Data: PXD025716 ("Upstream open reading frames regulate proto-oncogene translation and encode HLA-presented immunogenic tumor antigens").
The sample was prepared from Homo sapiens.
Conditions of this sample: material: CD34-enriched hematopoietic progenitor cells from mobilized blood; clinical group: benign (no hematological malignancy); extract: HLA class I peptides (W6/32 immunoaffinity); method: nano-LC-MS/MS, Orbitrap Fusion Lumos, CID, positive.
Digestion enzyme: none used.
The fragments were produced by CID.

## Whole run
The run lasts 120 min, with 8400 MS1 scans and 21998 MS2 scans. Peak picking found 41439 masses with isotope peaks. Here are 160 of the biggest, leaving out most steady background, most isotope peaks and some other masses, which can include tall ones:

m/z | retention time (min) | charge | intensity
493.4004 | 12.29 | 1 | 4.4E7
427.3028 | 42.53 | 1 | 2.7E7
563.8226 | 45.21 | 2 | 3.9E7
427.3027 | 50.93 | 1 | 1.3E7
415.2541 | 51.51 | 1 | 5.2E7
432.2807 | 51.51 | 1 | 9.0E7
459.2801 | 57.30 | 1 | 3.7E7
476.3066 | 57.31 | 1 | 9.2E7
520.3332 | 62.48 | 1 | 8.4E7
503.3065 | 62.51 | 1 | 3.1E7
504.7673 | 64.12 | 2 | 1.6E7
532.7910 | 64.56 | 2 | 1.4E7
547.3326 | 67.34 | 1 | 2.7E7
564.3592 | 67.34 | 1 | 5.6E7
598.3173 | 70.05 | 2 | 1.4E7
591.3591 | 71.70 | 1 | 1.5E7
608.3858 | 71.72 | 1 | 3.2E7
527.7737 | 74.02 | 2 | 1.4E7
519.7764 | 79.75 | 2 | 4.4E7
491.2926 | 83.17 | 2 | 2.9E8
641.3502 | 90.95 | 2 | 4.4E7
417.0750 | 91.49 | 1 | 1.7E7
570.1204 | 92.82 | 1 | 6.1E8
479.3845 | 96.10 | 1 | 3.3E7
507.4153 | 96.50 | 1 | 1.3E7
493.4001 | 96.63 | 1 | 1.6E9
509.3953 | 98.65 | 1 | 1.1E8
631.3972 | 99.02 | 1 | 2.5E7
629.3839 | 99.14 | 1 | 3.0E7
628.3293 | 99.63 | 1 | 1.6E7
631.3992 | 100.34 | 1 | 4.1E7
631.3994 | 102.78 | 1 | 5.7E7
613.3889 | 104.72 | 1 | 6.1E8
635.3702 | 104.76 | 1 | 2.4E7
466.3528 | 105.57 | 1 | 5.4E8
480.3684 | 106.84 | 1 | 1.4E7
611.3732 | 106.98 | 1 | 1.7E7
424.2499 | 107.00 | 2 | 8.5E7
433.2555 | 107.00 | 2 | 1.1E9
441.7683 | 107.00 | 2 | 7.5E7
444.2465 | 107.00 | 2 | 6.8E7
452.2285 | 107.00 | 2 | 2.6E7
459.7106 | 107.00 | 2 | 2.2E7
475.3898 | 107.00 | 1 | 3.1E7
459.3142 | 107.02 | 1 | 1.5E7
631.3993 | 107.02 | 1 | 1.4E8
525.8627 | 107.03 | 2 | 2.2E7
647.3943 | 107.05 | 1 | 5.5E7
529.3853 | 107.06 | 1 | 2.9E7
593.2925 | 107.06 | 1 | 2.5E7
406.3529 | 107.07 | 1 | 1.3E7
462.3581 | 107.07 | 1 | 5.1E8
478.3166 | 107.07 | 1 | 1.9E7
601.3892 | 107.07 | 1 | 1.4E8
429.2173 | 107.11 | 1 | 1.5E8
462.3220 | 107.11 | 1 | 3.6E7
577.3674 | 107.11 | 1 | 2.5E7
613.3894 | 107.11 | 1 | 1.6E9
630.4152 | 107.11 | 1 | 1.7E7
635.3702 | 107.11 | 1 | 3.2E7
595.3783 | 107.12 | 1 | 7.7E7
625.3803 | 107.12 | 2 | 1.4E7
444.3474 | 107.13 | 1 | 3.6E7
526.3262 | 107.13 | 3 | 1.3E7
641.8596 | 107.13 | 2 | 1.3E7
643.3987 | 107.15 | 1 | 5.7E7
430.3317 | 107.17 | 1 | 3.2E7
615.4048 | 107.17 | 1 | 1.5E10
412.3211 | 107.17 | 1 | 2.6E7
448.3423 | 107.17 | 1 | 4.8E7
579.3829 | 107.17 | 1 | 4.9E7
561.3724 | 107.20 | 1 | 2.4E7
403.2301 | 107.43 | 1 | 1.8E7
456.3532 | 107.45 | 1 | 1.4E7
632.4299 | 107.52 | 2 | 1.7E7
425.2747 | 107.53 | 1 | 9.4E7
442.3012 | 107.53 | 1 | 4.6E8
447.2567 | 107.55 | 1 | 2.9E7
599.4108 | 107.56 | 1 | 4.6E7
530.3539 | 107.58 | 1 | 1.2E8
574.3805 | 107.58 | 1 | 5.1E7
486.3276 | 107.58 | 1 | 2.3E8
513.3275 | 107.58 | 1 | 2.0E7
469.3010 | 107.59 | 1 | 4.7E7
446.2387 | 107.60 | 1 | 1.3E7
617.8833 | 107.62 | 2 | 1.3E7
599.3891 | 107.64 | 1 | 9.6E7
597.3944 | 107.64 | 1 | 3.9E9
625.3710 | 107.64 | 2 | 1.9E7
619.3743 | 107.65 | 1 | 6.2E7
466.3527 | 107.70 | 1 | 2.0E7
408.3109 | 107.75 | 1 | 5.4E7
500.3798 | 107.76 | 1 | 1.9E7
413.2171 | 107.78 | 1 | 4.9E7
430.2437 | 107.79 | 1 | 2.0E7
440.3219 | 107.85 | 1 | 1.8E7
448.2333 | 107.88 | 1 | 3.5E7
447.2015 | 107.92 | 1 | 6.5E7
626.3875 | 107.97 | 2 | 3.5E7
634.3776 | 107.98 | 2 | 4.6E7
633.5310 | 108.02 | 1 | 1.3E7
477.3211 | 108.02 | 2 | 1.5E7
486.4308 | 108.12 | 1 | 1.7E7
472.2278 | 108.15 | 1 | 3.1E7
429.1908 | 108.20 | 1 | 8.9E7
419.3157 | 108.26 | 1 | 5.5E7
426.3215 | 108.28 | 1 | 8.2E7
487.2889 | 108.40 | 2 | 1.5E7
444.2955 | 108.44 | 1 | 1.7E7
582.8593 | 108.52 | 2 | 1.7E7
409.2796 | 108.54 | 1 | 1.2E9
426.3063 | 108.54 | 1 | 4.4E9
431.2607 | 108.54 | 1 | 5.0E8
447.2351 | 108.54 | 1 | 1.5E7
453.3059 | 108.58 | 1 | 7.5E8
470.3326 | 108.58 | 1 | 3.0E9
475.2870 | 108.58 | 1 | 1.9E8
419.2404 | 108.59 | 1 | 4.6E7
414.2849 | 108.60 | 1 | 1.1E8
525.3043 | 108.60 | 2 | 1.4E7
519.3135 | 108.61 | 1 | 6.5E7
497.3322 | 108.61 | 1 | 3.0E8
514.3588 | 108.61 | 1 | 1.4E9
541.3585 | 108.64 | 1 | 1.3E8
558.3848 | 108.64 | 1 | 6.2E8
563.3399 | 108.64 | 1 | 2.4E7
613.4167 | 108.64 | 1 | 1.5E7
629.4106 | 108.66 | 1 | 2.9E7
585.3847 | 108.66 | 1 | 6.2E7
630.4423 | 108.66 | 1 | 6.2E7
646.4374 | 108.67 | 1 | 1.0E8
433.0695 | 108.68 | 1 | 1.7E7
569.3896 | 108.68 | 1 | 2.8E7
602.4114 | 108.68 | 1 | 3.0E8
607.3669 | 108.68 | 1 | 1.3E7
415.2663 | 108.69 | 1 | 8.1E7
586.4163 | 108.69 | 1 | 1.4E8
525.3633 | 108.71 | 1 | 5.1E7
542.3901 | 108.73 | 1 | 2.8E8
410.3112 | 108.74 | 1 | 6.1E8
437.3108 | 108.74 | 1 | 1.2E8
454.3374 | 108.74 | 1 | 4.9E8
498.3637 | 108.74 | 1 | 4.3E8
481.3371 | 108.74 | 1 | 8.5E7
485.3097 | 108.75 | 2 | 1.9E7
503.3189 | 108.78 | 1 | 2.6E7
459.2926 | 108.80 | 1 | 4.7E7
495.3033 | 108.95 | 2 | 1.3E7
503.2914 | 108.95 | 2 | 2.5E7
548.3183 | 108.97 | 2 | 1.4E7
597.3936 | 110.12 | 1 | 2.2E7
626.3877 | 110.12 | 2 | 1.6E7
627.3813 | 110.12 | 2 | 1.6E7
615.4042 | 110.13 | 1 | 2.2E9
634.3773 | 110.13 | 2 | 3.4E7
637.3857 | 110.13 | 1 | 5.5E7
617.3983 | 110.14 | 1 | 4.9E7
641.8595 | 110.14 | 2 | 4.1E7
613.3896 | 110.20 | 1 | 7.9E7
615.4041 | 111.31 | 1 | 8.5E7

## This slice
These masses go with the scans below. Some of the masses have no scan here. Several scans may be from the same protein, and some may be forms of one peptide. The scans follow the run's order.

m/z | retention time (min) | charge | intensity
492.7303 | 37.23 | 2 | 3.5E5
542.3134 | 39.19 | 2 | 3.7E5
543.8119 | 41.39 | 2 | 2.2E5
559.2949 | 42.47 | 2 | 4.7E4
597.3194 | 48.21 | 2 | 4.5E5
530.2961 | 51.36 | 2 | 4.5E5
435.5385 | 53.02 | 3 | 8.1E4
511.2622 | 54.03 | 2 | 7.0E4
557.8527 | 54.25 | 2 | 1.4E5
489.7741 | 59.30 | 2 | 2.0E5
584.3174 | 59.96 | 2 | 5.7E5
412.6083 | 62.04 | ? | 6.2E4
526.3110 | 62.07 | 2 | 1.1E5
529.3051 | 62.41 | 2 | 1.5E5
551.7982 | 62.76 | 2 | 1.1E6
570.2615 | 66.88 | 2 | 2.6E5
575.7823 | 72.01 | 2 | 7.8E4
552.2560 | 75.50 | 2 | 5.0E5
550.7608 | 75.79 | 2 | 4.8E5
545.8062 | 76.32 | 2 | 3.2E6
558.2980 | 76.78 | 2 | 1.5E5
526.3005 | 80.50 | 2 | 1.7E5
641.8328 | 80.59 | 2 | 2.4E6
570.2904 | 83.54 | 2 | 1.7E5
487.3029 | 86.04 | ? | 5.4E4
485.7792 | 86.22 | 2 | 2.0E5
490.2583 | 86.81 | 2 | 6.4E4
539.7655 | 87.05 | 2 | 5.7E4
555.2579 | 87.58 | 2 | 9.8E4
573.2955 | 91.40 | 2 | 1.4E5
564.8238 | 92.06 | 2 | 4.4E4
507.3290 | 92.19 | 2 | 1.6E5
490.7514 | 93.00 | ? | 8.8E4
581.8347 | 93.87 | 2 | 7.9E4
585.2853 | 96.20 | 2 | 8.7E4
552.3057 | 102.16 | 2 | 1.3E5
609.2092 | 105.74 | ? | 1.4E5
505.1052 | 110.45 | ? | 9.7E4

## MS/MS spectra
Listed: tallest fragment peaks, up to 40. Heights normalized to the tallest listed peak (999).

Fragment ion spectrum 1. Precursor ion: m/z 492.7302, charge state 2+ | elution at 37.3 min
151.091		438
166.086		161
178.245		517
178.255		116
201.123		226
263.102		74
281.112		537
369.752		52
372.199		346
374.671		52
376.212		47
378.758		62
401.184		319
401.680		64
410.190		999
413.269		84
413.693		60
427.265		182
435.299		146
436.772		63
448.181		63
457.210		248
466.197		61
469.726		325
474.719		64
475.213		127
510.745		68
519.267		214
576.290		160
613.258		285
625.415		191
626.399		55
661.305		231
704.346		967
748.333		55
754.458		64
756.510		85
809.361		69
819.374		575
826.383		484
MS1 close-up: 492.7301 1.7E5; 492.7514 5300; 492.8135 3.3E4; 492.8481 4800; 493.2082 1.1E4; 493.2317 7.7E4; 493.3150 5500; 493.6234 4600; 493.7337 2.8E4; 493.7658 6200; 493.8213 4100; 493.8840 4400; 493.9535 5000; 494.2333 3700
Putative peptide: ASGRFGQDF (firm)
Source protein: Talin-1 (TLN1, Q9Y490)
What each peak is: 410.190 = b8++; 704.346 = b7; 819.374 = b8; 281.112 = y2; 826.383 = y7; 372.199 = b4; 401.184 = b8-H2O++; 613.258 = y5; 457.210 = y8++; 519.267 = b5; 166.086 = y1; 576.290 = b6; 263.102 = y2-H2O; 809.361 = y7-NH3; 401.680 = b8-NH3++; 448.181 = y4-H2O; 466.197 = y4; 413.693 = y7++

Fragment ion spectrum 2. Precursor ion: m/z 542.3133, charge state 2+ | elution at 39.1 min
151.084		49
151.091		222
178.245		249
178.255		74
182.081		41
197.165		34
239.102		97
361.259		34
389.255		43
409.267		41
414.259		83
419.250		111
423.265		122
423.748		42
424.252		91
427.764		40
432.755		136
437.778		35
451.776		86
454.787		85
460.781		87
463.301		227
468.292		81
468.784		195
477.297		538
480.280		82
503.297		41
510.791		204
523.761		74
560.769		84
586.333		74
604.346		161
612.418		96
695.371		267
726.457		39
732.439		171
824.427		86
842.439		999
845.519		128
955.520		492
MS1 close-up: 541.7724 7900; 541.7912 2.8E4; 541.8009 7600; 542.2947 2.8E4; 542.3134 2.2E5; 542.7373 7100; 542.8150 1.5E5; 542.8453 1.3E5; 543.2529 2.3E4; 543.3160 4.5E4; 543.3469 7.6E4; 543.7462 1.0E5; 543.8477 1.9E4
Putative peptide: KIFSQKLGY (firm)
Source protein: Beta-adrenergic receptor kinase 1 (GRK2, P25098)
What each peak is: 842.439 = y7; 955.520 = y8; 695.371 = y6; 732.439 = b6; 604.346 = b5; 845.519 = b7; 423.265 = b7++; 239.102 = y2; 824.427 = y7-H2O; 451.776 = b8++; 414.259 = b7-H2O++; 480.280 = y4; 586.333 = b5-H2O; 389.255 = b3; 182.081 = y1; 361.259 = a3

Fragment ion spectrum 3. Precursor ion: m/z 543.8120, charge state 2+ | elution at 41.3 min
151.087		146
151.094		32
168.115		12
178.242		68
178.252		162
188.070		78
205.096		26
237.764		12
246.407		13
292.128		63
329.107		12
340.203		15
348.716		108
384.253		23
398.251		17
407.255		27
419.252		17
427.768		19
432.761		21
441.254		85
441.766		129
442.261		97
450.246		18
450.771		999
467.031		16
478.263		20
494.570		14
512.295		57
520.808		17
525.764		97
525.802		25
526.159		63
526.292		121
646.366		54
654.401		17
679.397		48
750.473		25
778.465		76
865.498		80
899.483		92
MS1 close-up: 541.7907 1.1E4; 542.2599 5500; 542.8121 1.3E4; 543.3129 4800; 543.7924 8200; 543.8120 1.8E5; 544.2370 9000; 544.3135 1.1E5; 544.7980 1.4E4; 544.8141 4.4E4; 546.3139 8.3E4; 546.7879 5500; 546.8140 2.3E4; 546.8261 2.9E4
Putative peptide: GINRVRVSW (firm)
Source protein: Glutamate-rich WD repeat-containing protein 1 (GRWD1, Q9BQ67)
What each peak is: 441.766 = b8++; 348.716 = b6++; 899.483 = y7-NH3; 441.254 = b4; 865.498 = b8-NH3; 778.465 = b7-NH3; 292.128 = y2; 646.366 = y5; 679.397 = b6-NH3; 205.096 = y1; 432.761 = b8-H2O++; 450.246 = y7-NH3++; 398.251 = b7++; 340.203 = b6-NH3++

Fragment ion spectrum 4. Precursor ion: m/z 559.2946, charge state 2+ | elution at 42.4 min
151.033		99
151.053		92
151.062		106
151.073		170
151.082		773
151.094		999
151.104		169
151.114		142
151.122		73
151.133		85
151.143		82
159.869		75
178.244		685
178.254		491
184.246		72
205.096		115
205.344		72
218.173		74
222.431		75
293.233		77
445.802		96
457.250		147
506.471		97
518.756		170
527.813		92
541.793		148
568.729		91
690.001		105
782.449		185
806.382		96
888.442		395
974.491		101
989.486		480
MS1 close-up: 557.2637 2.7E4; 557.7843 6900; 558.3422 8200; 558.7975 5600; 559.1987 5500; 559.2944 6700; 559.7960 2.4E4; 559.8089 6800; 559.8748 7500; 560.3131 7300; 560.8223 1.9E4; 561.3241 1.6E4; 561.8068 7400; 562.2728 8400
Putative peptide: KTALRPDMW (firm)
Source protein: Transformation/transcription domain-associated protein (TRRAP, Q9Y4A5)
What each peak is: 989.486 = y8; 888.442 = y7; 782.449 = b7; 457.250 = b8++; 205.096 = y1

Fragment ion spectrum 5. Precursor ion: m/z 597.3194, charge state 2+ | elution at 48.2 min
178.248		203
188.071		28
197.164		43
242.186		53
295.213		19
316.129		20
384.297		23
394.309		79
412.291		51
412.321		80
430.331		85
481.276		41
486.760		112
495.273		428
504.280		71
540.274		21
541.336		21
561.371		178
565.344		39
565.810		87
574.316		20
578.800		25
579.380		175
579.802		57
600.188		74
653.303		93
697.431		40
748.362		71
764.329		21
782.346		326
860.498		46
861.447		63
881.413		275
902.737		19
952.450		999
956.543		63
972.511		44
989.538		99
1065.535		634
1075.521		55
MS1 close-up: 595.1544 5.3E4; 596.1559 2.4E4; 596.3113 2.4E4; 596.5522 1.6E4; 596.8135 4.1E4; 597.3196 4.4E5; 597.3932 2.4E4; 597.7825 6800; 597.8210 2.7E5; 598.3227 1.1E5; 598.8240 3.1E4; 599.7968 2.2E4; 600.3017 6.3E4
Putative peptide: KLAVERYEW (firm)
Source protein: Histone demethylase UTY (UTY, O14607) (or a close relative)
What each peak is: 952.450 = y7; 1065.535 = y8; 495.273 = b8++; 782.346 = y5; 881.413 = y6; 486.760 = b8-NH3++; 989.538 = b8; 653.303 = y4; 242.186 = b2; 412.291 = b4; 860.498 = b7; 972.511 = b8-NH3; 697.431 = b6; 384.297 = a4; 764.329 = y5-H2O; 541.336 = b5; 316.129 = y2-H2O; 295.213 = b3-H2O

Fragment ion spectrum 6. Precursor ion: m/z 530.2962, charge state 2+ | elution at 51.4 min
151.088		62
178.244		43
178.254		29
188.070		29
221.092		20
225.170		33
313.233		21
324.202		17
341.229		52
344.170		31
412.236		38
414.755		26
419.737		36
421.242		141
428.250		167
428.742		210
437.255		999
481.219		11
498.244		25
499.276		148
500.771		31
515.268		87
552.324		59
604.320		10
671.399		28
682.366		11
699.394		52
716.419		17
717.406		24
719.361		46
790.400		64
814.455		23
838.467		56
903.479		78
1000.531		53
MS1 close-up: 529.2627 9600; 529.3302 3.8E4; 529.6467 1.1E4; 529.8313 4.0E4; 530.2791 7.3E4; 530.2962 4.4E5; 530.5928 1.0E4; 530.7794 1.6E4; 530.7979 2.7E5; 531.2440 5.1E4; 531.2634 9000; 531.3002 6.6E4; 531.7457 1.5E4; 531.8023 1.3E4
Putative peptide: RLAPNFRW (firm)
Source protein: Protein BEX3 (BEX3, Q00994)
What each peak is: 428.250 = b7++; 515.268 = internal PNFR; 903.479 = y7; 790.400 = y6; 552.324 = b5; 838.467 = b7-NH3; 341.229 = b3; 699.394 = b6; 719.361 = y5; 419.737 = b7-NH3++; 344.170 = y2-NH3; 671.399 = a6; 313.233 = a3; 324.202 = b3-NH3; 682.366 = b6-NH3

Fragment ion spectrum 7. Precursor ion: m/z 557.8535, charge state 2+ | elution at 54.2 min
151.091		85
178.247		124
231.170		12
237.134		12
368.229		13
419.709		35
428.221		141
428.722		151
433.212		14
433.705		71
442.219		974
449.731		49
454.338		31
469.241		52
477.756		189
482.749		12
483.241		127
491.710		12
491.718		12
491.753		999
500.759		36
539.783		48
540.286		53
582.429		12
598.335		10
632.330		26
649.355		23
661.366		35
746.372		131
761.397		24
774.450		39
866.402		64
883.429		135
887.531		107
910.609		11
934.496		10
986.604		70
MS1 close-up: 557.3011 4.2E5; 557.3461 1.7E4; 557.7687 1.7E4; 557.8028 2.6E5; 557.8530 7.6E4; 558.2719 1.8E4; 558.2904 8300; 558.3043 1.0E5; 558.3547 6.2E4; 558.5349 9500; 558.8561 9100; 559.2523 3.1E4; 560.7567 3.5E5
Putative peptide: KVLIKSLQW (good)
Source protein: Developmental pluripotency-associated protein 4 (DPPA4, Q7L190)
What each peak is: 887.531 = y7; 986.604 = y8; 774.450 = y6; 661.366 = y5; 454.338 = b4; 582.429 = b5; 910.609 = b8
Apparently also in the isolation window: RAAFWNHVL, 2+, precursor 557.30. Ions: 231.170 = y2; 368.229 = y3; 632.330 = b5; 746.372 = b6; 883.429 = b7

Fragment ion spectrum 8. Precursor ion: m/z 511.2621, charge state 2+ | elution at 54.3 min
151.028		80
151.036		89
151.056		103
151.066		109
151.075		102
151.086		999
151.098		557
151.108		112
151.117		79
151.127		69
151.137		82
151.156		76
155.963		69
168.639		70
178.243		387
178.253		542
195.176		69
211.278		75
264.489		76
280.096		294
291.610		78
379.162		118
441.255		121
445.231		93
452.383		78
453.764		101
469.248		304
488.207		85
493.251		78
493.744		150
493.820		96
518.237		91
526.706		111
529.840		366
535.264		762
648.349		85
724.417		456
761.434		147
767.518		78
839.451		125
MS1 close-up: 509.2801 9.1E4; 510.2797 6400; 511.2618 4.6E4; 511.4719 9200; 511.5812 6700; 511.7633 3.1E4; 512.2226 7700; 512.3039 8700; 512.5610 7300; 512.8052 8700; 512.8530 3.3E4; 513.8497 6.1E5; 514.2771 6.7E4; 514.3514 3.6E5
Putative peptide: EMLIRVNM(+15.99) (firm)
Source protein: Septin-6 (SEPTIN6, Q14141) (or a close relative)
What each peak is: 535.264 = y4; 724.417 = b6-H2O; 469.248 = b4-H2O; 280.096 = y2; 761.434 = y6; 379.162 = y3; 518.237 = y4-NH3; 648.349 = y5

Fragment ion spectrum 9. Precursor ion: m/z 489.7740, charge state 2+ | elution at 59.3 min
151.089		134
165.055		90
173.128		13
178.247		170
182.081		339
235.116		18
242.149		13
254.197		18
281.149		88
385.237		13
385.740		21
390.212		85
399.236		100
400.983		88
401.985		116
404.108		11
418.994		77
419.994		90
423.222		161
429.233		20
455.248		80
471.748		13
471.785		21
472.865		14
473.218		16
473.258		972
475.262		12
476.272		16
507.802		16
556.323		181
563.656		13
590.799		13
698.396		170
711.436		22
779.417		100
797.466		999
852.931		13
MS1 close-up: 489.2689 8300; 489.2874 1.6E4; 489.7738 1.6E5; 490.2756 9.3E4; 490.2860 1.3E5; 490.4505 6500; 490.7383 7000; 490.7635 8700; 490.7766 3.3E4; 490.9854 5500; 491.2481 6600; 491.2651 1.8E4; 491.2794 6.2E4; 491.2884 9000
Putative peptide: KALGWAAVY (firm)
Source protein: Tapasin (TAPBP, O15533)
What each peak is: 797.466 = b8; 182.081 = y1; 556.323 = b5; 698.396 = b7; 423.222 = y4; 399.236 = b8++; 281.149 = y2; 242.149 = internal ALG

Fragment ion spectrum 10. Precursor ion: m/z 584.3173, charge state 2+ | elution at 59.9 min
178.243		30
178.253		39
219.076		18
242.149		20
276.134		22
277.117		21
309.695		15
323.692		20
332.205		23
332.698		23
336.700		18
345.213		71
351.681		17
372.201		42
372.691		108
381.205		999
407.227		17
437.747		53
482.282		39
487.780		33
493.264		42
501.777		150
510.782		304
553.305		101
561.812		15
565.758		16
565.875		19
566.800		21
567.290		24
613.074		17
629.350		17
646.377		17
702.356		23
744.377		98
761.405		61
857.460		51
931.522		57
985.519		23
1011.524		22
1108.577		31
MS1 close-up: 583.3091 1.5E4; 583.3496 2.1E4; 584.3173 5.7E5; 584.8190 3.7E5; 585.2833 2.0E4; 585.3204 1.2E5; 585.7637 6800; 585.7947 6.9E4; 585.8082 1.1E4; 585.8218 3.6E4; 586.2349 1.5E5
Putative peptide: RSRVFDLQF (firm)
Source protein: Condensin complex subunit 2 (NCAPH, Q15003)
What each peak is: 381.205 = b6++; 501.777 = b8++; 372.691 = b6-NH3++; 744.377 = b6-NH3; 761.405 = b6; 437.747 = b7++; 857.460 = b7-NH3; 372.201 = b6-H2O++; 493.264 = b8-NH3++; 482.282 = b4-NH3; 985.519 = b8-NH3; 1011.524 = y8; 276.134 = y2-H2O; 277.117 = y2-NH3; 242.149 = internal LQ; 323.692 = b5++; 407.227 = y3; 629.350 = b5-NH3; 646.377 = b5

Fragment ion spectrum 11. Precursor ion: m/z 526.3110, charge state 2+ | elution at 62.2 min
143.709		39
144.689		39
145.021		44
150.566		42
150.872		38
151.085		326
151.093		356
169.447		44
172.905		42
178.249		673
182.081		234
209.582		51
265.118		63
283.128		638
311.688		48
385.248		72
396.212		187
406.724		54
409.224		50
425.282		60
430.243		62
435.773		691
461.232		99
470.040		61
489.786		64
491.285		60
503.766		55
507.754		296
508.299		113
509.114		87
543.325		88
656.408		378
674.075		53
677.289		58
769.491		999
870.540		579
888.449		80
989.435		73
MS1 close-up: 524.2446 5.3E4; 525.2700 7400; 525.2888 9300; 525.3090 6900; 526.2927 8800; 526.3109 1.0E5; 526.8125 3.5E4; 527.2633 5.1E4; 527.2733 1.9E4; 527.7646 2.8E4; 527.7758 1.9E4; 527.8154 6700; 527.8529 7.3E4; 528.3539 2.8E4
Putative peptide: RSSVILLTY (firm)
Source protein: Solute carrier family 67 member A1 (SLC67A1, Q96BI1)
What each peak is: 769.491 = b7; 435.773 = b8++; 283.128 = y2; 870.540 = b8; 656.408 = b6; 182.081 = y1; 396.212 = y3; 543.325 = b5; 385.248 = b7++; 265.118 = y2-H2O; 430.243 = b4; 491.285 = y4-H2O

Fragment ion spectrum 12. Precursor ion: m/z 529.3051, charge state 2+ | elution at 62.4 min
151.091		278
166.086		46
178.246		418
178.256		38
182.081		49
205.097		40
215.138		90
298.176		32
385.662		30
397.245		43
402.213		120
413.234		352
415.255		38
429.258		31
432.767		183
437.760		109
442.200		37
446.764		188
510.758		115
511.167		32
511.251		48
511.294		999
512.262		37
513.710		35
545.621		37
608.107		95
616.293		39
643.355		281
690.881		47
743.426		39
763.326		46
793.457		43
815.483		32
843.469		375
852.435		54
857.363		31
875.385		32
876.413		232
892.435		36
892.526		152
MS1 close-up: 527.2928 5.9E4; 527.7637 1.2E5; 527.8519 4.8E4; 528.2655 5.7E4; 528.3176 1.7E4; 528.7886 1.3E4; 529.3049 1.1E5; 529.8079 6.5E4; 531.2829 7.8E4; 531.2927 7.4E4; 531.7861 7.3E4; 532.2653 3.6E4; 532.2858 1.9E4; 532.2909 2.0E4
Putative peptide: ITTVIQHVF (firm)
Source protein: Centromere protein H (CENPH, Q9H3R5)
What each peak is: 843.469 = y7; 413.234 = y7-H2O++; 643.355 = y5; 446.764 = b8++; 892.526 = b8; 402.213 = y3; 437.760 = b8-H2O++; 215.138 = b2; 166.086 = y1; 397.245 = b4-H2O; 793.457 = b7; 415.255 = b4; 512.262 = y4-H2O; 298.176 = b3-H2O

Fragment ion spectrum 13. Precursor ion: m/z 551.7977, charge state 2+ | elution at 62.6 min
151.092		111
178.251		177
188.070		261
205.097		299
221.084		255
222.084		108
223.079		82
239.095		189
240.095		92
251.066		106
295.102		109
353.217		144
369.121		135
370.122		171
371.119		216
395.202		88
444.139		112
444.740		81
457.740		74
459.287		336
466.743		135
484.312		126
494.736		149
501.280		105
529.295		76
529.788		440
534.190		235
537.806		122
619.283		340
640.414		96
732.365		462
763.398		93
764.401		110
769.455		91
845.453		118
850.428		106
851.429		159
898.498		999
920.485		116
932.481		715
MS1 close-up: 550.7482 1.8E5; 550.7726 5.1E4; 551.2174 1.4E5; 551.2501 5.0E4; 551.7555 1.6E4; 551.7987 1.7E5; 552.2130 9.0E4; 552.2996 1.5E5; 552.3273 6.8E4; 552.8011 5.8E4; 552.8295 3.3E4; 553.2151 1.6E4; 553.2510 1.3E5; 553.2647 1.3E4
Putative peptide: AVSLIREEW (firm)
Source protein: Zinc finger protein with KRAB and SCAN domains 8 (ZKSCAN8, Q15776)
What each peak is: 898.498 = b8; 932.481 = y7; 732.365 = y5; 619.283 = y4; 205.097 = y1; 353.217 = b4-H2O; 466.743 = y7++; 484.312 = b5; 845.453 = y6; 640.414 = b6; 769.455 = b7; 457.740 = y7-H2O++

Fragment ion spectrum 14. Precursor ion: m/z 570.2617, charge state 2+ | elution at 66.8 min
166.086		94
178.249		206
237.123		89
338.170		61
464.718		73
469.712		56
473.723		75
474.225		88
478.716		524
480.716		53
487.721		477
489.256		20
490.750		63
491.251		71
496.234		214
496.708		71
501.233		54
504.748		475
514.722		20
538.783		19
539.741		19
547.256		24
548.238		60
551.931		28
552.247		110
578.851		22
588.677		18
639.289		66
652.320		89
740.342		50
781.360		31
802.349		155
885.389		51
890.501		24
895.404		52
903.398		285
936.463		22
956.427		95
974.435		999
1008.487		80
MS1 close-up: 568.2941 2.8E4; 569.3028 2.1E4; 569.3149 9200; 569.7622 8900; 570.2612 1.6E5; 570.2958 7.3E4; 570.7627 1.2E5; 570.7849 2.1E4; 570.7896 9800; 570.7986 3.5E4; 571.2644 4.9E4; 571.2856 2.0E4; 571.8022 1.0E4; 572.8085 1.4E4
Putative peptide: SVHEWYTAF (firm)
Source protein: Probable E3 ubiquitin-protein ligase HERC3 (HERC3, Q15034)
What each peak is: 974.435 = b8; 478.716 = b8-H2O++; 487.721 = b8++; 903.398 = b7; 802.349 = b6; 956.427 = b8-H2O; 166.086 = y1; 237.123 = y2; 639.289 = b5; 338.170 = y3; 501.233 = y4; 885.389 = b7-H2O

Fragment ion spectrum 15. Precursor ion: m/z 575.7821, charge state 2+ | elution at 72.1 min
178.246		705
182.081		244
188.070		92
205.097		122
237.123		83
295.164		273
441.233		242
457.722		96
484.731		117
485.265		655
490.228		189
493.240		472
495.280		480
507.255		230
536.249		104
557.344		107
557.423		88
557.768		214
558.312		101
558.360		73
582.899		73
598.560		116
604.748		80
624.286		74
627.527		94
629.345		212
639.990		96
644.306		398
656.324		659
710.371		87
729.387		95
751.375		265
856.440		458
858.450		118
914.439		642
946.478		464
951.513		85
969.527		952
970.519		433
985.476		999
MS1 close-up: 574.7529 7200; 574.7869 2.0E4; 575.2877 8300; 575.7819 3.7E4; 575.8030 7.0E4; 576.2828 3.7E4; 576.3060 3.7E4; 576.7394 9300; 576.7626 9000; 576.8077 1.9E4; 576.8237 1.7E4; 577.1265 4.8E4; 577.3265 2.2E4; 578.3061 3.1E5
Putative peptide: KTYNPFYAF (firm)
Source protein: Nucleolar MIF4G domain-containing protein 1 (NOM1, Q5C9Z4)
What each peak is: 985.476 = b8; 914.439 = b7; 493.240 = b8++; 644.306 = y5; 751.375 = b6; 507.255 = b4; 490.228 = b4-NH3; 484.731 = b8-NH3++; 457.722 = b7++; 237.123 = y2
Apparently also in the isolation window: PTEISQSLLY, 2+, precursor 575.80. Ions: 182.081 = y1; 295.164 = y2; 441.233 = b4; 495.280 = y4; 656.324 = b6; 710.371 = y6; 856.440 = b8; 969.527 = b9

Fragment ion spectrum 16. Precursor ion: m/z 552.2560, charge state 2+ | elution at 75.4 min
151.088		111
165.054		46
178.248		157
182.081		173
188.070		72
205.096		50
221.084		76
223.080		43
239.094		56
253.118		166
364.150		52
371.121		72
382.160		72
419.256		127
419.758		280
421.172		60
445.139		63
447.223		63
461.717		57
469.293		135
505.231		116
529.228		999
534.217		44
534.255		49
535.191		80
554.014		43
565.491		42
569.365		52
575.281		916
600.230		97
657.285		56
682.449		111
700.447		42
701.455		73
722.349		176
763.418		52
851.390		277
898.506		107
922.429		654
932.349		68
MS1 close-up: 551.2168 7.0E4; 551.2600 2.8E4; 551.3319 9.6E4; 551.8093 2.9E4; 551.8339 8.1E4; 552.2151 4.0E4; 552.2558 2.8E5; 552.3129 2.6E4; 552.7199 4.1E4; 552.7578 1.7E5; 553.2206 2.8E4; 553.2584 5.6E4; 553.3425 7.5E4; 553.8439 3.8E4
Putative peptide: FIDAQFEAY (firm)
Source protein: Septin-6 (SEPTIN6, Q14141)
What each peak is: 529.228 = y4; 575.281 = b5; 922.429 = b8; 851.390 = b7; 722.349 = b6; 182.081 = y1; 253.118 = y2; 382.160 = y3; 447.223 = b4; 657.285 = y5; 364.150 = y3-H2O

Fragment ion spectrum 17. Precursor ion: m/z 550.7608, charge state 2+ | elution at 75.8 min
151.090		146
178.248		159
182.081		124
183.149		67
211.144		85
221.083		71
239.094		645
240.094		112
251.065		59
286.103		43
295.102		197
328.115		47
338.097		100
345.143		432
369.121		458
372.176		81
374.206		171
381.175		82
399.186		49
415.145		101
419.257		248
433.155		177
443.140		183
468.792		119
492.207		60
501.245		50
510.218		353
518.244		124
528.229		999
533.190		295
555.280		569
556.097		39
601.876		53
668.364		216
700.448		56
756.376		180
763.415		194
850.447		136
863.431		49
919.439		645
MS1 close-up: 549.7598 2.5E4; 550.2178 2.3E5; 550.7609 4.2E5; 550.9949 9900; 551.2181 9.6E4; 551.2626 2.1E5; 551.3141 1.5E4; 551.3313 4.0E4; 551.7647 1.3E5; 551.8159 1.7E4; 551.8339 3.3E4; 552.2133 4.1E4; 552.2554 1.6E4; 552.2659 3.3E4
Putative peptide: SSEELPLYY (firm)
Source protein: Tetratricopeptide repeat protein 14 (TTC14, Q96N46)
What each peak is: 528.229 = b5-H2O; 919.439 = b8; 555.280 = y4; 345.143 = y2; 668.364 = y5; 756.376 = b7; 433.155 = b4; 374.206 = internal PLY; 182.081 = y1; 415.145 = b4-H2O; 211.144 = internal LP; 372.176 = internal EEL; 183.149 = internal LP-CO; 286.103 = b3-H2O

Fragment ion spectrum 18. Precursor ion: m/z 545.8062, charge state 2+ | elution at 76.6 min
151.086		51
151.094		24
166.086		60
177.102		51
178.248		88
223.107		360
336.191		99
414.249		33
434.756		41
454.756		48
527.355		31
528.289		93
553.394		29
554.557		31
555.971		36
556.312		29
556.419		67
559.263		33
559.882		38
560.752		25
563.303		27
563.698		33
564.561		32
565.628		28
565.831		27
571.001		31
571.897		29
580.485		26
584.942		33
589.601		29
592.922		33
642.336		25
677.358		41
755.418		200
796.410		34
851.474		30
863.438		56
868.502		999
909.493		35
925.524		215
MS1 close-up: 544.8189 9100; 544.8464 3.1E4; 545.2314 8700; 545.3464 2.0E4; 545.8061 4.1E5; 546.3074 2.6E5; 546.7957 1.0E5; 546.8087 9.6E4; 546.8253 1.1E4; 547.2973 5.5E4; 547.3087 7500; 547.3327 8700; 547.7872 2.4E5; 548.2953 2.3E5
Putative peptide: KVWNNLIGF (firm)
Source protein: Synergin gamma (SYNRG, Q9UMZ2)
What each peak is: 868.502 = b7; 223.107 = y2; 925.524 = b8; 755.418 = b6; 336.191 = y3; 528.289 = b4; 166.086 = y1; 863.438 = y7; 454.756 = b8-NH3++; 677.358 = y6; 434.756 = b7++; 414.249 = b3; 851.474 = b7-NH3; 642.336 = b5

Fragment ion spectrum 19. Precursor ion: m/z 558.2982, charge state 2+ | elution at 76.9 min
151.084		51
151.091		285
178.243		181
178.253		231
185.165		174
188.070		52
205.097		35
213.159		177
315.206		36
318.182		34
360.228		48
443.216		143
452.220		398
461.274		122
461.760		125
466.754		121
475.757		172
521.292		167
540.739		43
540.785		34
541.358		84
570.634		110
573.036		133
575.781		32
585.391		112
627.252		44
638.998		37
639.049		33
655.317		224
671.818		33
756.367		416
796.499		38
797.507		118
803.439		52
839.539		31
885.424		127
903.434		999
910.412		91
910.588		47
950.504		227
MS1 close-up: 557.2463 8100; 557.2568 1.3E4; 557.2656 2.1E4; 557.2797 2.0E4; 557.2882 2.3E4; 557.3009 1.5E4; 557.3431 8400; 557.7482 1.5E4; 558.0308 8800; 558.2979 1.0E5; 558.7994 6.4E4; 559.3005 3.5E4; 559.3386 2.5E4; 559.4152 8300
Putative peptide: VLFTGREFF (firm)
Source protein: Putative hydrolase DDAH2 (DDAH2, O95865) (or a close relative)
What each peak is: 903.434 = y7; 756.367 = y6; 452.220 = y7++; 950.504 = b8; 655.317 = y5; 213.159 = b2; 185.165 = a2; 475.757 = b8++; 443.216 = y7-H2O++; 885.424 = y7-H2O; 461.274 = b4; 466.754 = b8-H2O++; 803.439 = b7; 360.228 = b3

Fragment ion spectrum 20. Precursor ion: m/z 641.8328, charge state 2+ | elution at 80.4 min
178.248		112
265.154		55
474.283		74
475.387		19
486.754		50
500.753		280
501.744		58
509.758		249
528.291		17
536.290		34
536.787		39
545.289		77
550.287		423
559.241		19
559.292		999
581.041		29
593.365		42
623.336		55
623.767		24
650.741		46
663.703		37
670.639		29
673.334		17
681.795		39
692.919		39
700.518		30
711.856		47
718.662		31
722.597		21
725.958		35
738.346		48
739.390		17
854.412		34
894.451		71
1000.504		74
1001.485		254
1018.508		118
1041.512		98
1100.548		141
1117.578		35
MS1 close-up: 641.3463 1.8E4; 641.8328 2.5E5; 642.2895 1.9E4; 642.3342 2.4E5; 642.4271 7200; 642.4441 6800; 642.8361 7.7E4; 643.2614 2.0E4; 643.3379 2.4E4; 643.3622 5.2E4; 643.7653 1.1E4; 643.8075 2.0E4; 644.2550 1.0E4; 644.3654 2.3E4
Putative peptide: QIFRPDNFVF (firm)
Source protein: Tubulin beta chain (TUBB, P07437) (or a close relative)
What each peak is: 559.292 = b9++; 550.287 = b9-H2O++; 500.753 = b8-H2O++; 1001.485 = b8-NH3; 509.758 = b8++; 1100.548 = b9-NH3; 1018.508 = b8; 1041.512 = y8; 1000.504 = b8-H2O; 894.451 = y7; 265.154 = y2; 738.346 = y6; 1117.578 = b9; 854.412 = b7-NH3; 739.390 = b6-H2O; 528.291 = b4-NH3

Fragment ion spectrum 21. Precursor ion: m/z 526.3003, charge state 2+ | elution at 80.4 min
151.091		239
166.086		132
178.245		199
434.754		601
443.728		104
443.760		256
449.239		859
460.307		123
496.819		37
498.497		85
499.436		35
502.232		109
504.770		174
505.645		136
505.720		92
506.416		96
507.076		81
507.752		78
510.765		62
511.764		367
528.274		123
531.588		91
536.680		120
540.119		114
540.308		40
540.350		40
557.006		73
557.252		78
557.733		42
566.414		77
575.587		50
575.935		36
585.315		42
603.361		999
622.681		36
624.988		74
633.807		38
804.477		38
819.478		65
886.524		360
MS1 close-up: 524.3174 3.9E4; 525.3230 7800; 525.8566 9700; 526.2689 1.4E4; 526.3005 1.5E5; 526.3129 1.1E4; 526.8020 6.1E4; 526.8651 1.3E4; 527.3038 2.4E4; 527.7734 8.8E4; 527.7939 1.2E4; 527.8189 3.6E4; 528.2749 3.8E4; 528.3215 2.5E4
Putative peptide: RLFSVPSVF (good)
Source protein: Cytoplasmic tRNA 2-thiolation protein 2 (CTU2, Q2VPK5)
What each peak is: 603.361 = b5; 449.239 = y4; 434.754 = b8-H2O++; 443.760 = b8++; 166.086 = y1

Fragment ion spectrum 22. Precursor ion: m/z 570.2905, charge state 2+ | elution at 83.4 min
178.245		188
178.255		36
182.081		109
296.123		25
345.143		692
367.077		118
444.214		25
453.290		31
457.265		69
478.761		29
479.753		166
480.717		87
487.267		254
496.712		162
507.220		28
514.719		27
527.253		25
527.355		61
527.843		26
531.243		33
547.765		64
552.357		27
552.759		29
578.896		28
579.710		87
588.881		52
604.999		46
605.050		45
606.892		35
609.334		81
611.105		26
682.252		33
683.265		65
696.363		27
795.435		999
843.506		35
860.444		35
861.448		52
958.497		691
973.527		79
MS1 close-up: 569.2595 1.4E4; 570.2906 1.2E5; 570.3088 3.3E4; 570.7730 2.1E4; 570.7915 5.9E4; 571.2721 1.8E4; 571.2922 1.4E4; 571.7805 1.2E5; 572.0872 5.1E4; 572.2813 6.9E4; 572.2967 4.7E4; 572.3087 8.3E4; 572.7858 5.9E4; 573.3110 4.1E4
Putative peptide: (-17.03)-QLDRISVYY (firm)
Source protein: Tubulin beta chain (TUBB, P07437)
What each peak is: 795.435 = b7; 345.143 = y2; 958.497 = b8; 479.753 = b8++; 182.081 = y1; 609.334 = b5; 531.243 = y4; 696.363 = b6; 444.214 = y3

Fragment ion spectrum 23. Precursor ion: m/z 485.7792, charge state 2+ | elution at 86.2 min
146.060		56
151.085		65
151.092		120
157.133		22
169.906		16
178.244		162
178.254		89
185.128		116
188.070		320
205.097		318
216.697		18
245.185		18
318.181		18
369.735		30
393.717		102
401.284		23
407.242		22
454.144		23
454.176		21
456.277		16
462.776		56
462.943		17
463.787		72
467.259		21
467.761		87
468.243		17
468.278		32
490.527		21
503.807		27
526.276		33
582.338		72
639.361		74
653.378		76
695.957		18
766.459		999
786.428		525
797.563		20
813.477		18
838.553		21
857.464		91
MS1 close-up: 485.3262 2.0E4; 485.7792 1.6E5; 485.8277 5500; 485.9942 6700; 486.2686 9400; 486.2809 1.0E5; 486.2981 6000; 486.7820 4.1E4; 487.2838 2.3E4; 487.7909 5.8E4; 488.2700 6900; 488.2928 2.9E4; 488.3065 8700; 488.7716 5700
Putative peptide: IAFLHALW (firm)
Source protein: Nucleoporin NUP188 (NUP188, Q5SRE5)
What each peak is: 766.459 = b7; 786.428 = y6; 205.097 = y1; 185.128 = b2; 393.717 = y6++; 857.464 = y7; 653.378 = b6; 639.361 = y5; 582.338 = b5; 526.276 = y4; 157.133 = a2; 318.181 = y2
Apparently also in the isolation window: TAVALLRLL, 2+, precursor 485.33. Ions: 245.185 = y2; 401.284 = y3; 456.277 = b5; 797.563 = y7; 838.553 = b8

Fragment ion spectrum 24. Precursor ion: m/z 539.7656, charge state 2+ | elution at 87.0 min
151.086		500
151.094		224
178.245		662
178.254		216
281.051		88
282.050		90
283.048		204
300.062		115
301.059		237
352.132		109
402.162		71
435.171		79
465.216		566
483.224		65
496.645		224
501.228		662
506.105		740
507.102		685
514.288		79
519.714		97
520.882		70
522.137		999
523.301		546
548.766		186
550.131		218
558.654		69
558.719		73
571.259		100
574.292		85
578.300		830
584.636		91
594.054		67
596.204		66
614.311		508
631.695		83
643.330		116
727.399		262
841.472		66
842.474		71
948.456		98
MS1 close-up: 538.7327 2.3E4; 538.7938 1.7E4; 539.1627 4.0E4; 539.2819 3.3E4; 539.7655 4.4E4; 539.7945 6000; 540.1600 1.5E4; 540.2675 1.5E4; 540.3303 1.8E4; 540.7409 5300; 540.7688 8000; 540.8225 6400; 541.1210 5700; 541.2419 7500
Putative peptide: GSQEVLLM(+15.99)W (firm)
Source protein: Epidermal growth factor-like protein 7 (EGFL7, Q9UHF1)
What each peak is: 578.300 = y4; 501.228 = b5; 465.216 = y3; 614.311 = b6; 727.399 = b7; 352.132 = y2; 402.162 = b4; 483.224 = b5-H2O

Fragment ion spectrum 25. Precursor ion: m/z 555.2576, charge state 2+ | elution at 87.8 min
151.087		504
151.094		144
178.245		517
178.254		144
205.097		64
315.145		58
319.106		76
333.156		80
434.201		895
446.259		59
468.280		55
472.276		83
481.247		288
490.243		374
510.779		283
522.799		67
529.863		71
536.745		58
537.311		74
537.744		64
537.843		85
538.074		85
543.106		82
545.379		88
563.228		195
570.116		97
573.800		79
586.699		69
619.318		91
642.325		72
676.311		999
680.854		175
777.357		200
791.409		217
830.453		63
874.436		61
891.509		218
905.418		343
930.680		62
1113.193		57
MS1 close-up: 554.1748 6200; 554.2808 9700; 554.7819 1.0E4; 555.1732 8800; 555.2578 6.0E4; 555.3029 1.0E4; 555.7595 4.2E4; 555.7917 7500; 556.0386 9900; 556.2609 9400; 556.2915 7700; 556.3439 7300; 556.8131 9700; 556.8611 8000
Putative peptide: M(+15.99)GNPFLTQW (firm)
Source protein: Beta-adrenergic receptor kinase 1 (GRK2, P25098)
What each peak is: 676.311 = b6; 434.201 = y3; 905.418 = b8; 791.409 = y6; 777.357 = b7; 563.228 = b5; 333.156 = y2; 319.106 = b3; 205.097 = y1; 315.145 = y2-H2O

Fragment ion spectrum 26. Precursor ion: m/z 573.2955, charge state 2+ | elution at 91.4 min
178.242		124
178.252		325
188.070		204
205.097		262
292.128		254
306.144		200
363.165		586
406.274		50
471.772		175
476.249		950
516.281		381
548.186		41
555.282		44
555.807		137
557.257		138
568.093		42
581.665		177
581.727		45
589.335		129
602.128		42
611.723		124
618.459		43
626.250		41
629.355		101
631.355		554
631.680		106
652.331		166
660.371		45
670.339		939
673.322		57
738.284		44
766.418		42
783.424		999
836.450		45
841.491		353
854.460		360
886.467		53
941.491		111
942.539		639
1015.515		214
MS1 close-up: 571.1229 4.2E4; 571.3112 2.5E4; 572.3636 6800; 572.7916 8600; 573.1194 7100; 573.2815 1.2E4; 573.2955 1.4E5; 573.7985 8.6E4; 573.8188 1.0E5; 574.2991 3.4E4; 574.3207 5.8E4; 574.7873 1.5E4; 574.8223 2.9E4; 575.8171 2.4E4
Putative peptide: TSAPEALLASW (firm)
Source protein: Developmental pluripotency-associated protein 4 (DPPA4, Q7L190)
What each peak is: 783.424 = b8; 476.249 = y4; 670.339 = b7; 363.165 = y3; 854.460 = b9; 205.097 = y1; 292.128 = y2; 652.331 = b7-H2O; 557.257 = b6; 589.335 = y5; 941.491 = b10; 886.467 = y8; 836.450 = b9-H2O; 660.371 = y6
Apparently also in the isolation window: RVFDLPLTW, 2+, precursor 573.82. Ions: 306.144 = y2; 516.281 = y4; 631.355 = b5; 841.491 = b7; 942.539 = b8

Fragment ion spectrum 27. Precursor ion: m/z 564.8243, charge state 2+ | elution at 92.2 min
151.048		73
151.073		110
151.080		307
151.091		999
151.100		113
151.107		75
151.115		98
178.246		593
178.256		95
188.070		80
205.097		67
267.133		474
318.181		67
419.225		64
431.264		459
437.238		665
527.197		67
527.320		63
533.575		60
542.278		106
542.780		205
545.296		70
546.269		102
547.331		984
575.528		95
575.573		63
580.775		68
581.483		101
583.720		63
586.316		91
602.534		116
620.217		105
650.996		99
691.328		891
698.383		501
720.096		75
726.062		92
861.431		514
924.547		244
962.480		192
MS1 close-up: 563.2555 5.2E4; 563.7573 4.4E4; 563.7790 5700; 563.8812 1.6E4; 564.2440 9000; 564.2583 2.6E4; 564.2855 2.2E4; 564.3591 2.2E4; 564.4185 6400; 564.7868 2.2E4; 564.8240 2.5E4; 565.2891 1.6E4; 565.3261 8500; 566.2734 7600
Putative peptide: LAEVERLLW (tentative); SAALGAAGVILW (speculative)
Source protein: Laminin subunit alpha-5 (LAMA5, O15230), if the peptide is right
What each peak is, assuming the first: 698.383 = b6; 431.264 = y3; 924.547 = b8; 542.278 = b5; 205.097 = y1; 318.181 = y2
Apparently also in the isolation window: VTFEDVAVTF, 2+, precursor 564.28. Ions: 267.133 = y2; 437.238 = y4; 691.328 = b6; 861.431 = b8; 962.480 = b9

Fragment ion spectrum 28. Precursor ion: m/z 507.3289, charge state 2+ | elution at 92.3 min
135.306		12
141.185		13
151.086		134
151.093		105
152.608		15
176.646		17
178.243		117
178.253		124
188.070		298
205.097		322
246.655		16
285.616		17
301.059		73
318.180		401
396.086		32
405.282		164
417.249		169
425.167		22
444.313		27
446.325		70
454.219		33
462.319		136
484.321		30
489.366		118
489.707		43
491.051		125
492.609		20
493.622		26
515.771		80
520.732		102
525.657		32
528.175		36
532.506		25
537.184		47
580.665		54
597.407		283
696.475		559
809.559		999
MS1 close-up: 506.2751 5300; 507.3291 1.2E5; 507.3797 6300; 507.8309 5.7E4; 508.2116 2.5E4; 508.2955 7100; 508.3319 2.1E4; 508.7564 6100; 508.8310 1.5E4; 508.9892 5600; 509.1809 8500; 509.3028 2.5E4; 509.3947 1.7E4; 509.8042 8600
Putative peptide: RTLLLVLW (firm)
Source protein: Transmembrane emp24 domain-containing protein 9 (TMED9, Q9BVK6)
What each peak is: 809.559 = b7; 696.475 = b6; 318.180 = y2; 205.097 = y1; 597.407 = b5; 417.249 = y3; 405.282 = b7++; 484.321 = b4

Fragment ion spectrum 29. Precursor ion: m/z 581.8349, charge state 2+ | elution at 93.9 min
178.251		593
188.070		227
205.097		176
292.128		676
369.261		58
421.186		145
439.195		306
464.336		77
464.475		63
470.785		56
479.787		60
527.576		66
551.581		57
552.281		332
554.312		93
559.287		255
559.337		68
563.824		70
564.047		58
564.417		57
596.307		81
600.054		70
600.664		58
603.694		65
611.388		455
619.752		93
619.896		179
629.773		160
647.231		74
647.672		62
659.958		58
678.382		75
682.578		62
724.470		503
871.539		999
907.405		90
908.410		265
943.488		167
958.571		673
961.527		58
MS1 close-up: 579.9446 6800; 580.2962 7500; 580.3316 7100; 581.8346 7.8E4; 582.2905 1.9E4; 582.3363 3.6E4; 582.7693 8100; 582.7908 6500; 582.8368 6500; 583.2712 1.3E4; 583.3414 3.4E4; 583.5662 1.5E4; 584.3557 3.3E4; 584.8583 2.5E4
Putative peptide: RVIEILFSW (firm)
Source protein: ADP-ribosylation factor-binding protein GGA2 (GGA2, Q9UJY4)
What each peak is: 871.539 = b7; 292.128 = y2; 958.571 = b8; 724.470 = b6; 611.388 = b5; 552.281 = y4; 439.195 = y3; 205.097 = y1; 421.186 = y3-H2O; 479.787 = b8++; 369.261 = b3; 470.785 = b8-H2O++

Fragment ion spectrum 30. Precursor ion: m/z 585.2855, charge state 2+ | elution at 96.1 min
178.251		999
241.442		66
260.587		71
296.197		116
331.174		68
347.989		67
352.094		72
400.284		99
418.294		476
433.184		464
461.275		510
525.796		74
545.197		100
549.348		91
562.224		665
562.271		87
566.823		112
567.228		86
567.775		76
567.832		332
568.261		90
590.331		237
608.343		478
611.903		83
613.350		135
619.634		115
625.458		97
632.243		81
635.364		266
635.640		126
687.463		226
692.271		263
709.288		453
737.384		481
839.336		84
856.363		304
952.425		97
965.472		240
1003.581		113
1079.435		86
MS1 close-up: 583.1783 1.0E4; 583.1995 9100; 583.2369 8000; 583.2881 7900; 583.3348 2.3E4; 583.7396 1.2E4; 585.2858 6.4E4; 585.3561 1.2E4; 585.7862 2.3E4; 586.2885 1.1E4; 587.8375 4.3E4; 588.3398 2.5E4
Putative peptide: VTIFFENNW (firm)
Source protein: RNA-binding protein FXR2 (FXR2, P51116)
What each peak is: 562.224 = y4; 461.275 = b4; 737.384 = b6; 608.343 = b5; 433.184 = y3; 709.288 = y5; 856.363 = y6; 692.271 = y5-NH3; 965.472 = b8; 590.331 = b5-H2O; 296.197 = b3-H2O; 545.197 = y4-NH3; 952.425 = y7-NH3; 839.336 = y6-NH3

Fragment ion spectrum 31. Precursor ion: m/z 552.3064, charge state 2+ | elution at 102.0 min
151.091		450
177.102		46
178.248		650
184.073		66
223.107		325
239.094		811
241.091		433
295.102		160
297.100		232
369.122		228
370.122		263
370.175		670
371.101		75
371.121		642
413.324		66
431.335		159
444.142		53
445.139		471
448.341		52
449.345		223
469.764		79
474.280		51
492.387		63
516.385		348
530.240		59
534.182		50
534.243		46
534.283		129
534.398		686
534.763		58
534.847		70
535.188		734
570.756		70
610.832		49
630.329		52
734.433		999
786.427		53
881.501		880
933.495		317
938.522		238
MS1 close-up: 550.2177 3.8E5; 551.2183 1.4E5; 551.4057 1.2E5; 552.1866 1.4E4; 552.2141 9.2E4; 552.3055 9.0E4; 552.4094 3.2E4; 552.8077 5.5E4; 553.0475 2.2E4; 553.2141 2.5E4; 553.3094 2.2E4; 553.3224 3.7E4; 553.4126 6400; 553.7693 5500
Putative peptide: AVFRFLFGF (firm)
Source protein: Vitamin K-dependent gamma-carboxylase (GGCX, P38435)
What each peak is: 734.433 = b6; 881.501 = b7; 370.175 = y3; 223.107 = y2; 933.495 = y7; 938.522 = b8; 469.764 = b8++; 786.427 = y6; 630.329 = y5; 474.280 = b4

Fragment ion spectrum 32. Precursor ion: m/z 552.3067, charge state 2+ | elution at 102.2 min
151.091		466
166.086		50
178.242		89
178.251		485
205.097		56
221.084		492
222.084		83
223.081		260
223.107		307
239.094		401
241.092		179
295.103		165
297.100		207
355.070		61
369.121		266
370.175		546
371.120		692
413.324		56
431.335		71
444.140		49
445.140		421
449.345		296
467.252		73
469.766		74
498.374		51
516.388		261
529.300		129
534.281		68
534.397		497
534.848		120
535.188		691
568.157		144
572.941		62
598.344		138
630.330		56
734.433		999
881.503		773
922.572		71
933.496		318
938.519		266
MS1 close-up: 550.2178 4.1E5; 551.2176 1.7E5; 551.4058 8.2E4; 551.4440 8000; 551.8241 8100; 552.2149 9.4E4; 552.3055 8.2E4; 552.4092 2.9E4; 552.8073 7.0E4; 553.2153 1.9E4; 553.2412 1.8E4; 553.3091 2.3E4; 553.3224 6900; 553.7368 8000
Same precursor as scan 31 and at about the same time. The peaks in common include scan 31's b6, b7, b8, b8++, y2, y3, y5 and y7.
Putative peptide: AVFRFLFGF (firm)
Source protein: Vitamin K-dependent gamma-carboxylase (GGCX, P38435)
What each peak is: 734.433 = b6; 881.503 = b7; 370.175 = y3; 933.496 = y7; 223.107 = y2; 938.519 = b8; 469.766 = b8++; 467.252 = y7++; 630.330 = y5; 205.097 = y2-H2O; 166.086 = y1

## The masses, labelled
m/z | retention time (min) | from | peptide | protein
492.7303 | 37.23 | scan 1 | ASGRFGQDF | TLN1
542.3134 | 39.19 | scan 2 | KIFSQKLGY | GRK2
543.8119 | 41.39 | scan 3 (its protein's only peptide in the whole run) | GINRVRVSW | GRWD1 (rests on one peptide)
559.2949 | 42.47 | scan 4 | KTALRPDMW | TRRAP
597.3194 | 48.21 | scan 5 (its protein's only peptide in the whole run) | KLAVERYEW | UTY (or a close relative) (rests on one peptide)
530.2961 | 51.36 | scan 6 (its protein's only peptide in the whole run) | RLAPNFRW | BEX3 (rests on one peptide)
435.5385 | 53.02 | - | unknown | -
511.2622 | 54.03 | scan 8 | EMLIRVNM(+15.99) | SEPTIN6 (or a close relative)
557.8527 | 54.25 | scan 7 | KVLIKSLQW | DPPA4
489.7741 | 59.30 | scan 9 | KALGWAAVY | TAPBP
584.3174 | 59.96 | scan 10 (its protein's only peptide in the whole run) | RSRVFDLQF | NCAPH (rests on one peptide)
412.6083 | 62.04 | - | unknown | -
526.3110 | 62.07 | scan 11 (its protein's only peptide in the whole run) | RSSVILLTY | SLC67A1 (rests on one peptide)
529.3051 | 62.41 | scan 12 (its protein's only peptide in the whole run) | ITTVIQHVF | CENPH (rests on one peptide)
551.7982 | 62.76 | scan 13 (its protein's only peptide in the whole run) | AVSLIREEW | ZKSCAN8 (rests on one peptide)
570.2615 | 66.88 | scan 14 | SVHEWYTAF | HERC3
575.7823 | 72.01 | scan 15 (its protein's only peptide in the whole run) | KTYNPFYAF | NOM1 (rests on one peptide)
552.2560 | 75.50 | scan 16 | FIDAQFEAY | SEPTIN6
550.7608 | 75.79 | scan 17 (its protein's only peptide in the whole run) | SSEELPLYY | TTC14 (rests on one peptide)
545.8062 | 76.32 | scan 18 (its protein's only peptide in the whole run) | KVWNNLIGF | SYNRG (rests on one peptide)
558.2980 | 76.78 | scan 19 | VLFTGREFF | DDAH2 (or a close relative)
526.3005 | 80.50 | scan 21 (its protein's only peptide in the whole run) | RLFSVPSVF | CTU2 (rests on one peptide)
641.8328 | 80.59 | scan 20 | QIFRPDNFVF | TUBB (or a close relative)
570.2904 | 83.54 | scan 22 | (-17.03)-QLDRISVYY | TUBB
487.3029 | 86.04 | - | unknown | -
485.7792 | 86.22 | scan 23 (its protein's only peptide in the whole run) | IAFLHALW | NUP188 (rests on one peptide)
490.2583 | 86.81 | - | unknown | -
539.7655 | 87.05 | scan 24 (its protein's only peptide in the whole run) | GSQEVLLM(+15.99)W | EGFL7 (rests on one peptide)
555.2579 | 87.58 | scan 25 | M(+15.99)GNPFLTQW | GRK2
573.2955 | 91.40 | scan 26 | TSAPEALLASW | DPPA4
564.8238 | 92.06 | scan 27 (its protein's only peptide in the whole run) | LAEVERLLW (uncertain) | LAMA5, if the peptide is right (rests on one peptide)
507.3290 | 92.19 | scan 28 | RTLLLVLW | TMED9
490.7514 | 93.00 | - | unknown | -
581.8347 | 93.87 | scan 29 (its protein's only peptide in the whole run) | RVIEILFSW | GGA2 (rests on one peptide)
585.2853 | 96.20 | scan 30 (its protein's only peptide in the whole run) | VTIFFENNW | FXR2 (rests on one peptide)
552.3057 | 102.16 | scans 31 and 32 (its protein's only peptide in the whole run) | AVFRFLFGF | GGCX (rests on one peptide)
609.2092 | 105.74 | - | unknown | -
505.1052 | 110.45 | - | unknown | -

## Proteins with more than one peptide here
- Scans 2 and 25: 2 peptides of Beta-adrenergic receptor kinase 1 (GRK2, P25098). These scans cover residues 57-65 and 568-576 of its 689 residues.
- Scans 7 and 26: 2 peptides of Developmental pluripotency-associated protein 4 (DPPA4, Q7L190). These scans cover residues 196-206 and 295-303 of its 304 residues.
- Scans 8 and 16: 2 peptides of Septin-6 (SEPTIN6, Q14141). These scans cover residues 121-129 and 276-283 of its 434 residues. 1 of the peptides could also come from a close relative.
- Scans 20 and 22: 2 peptides of Tubulin beta chain (TUBB, P07437). These scans cover residues 43-51 and 83-92 of its 444 residues. 1 of the peptides could also come from a close relative.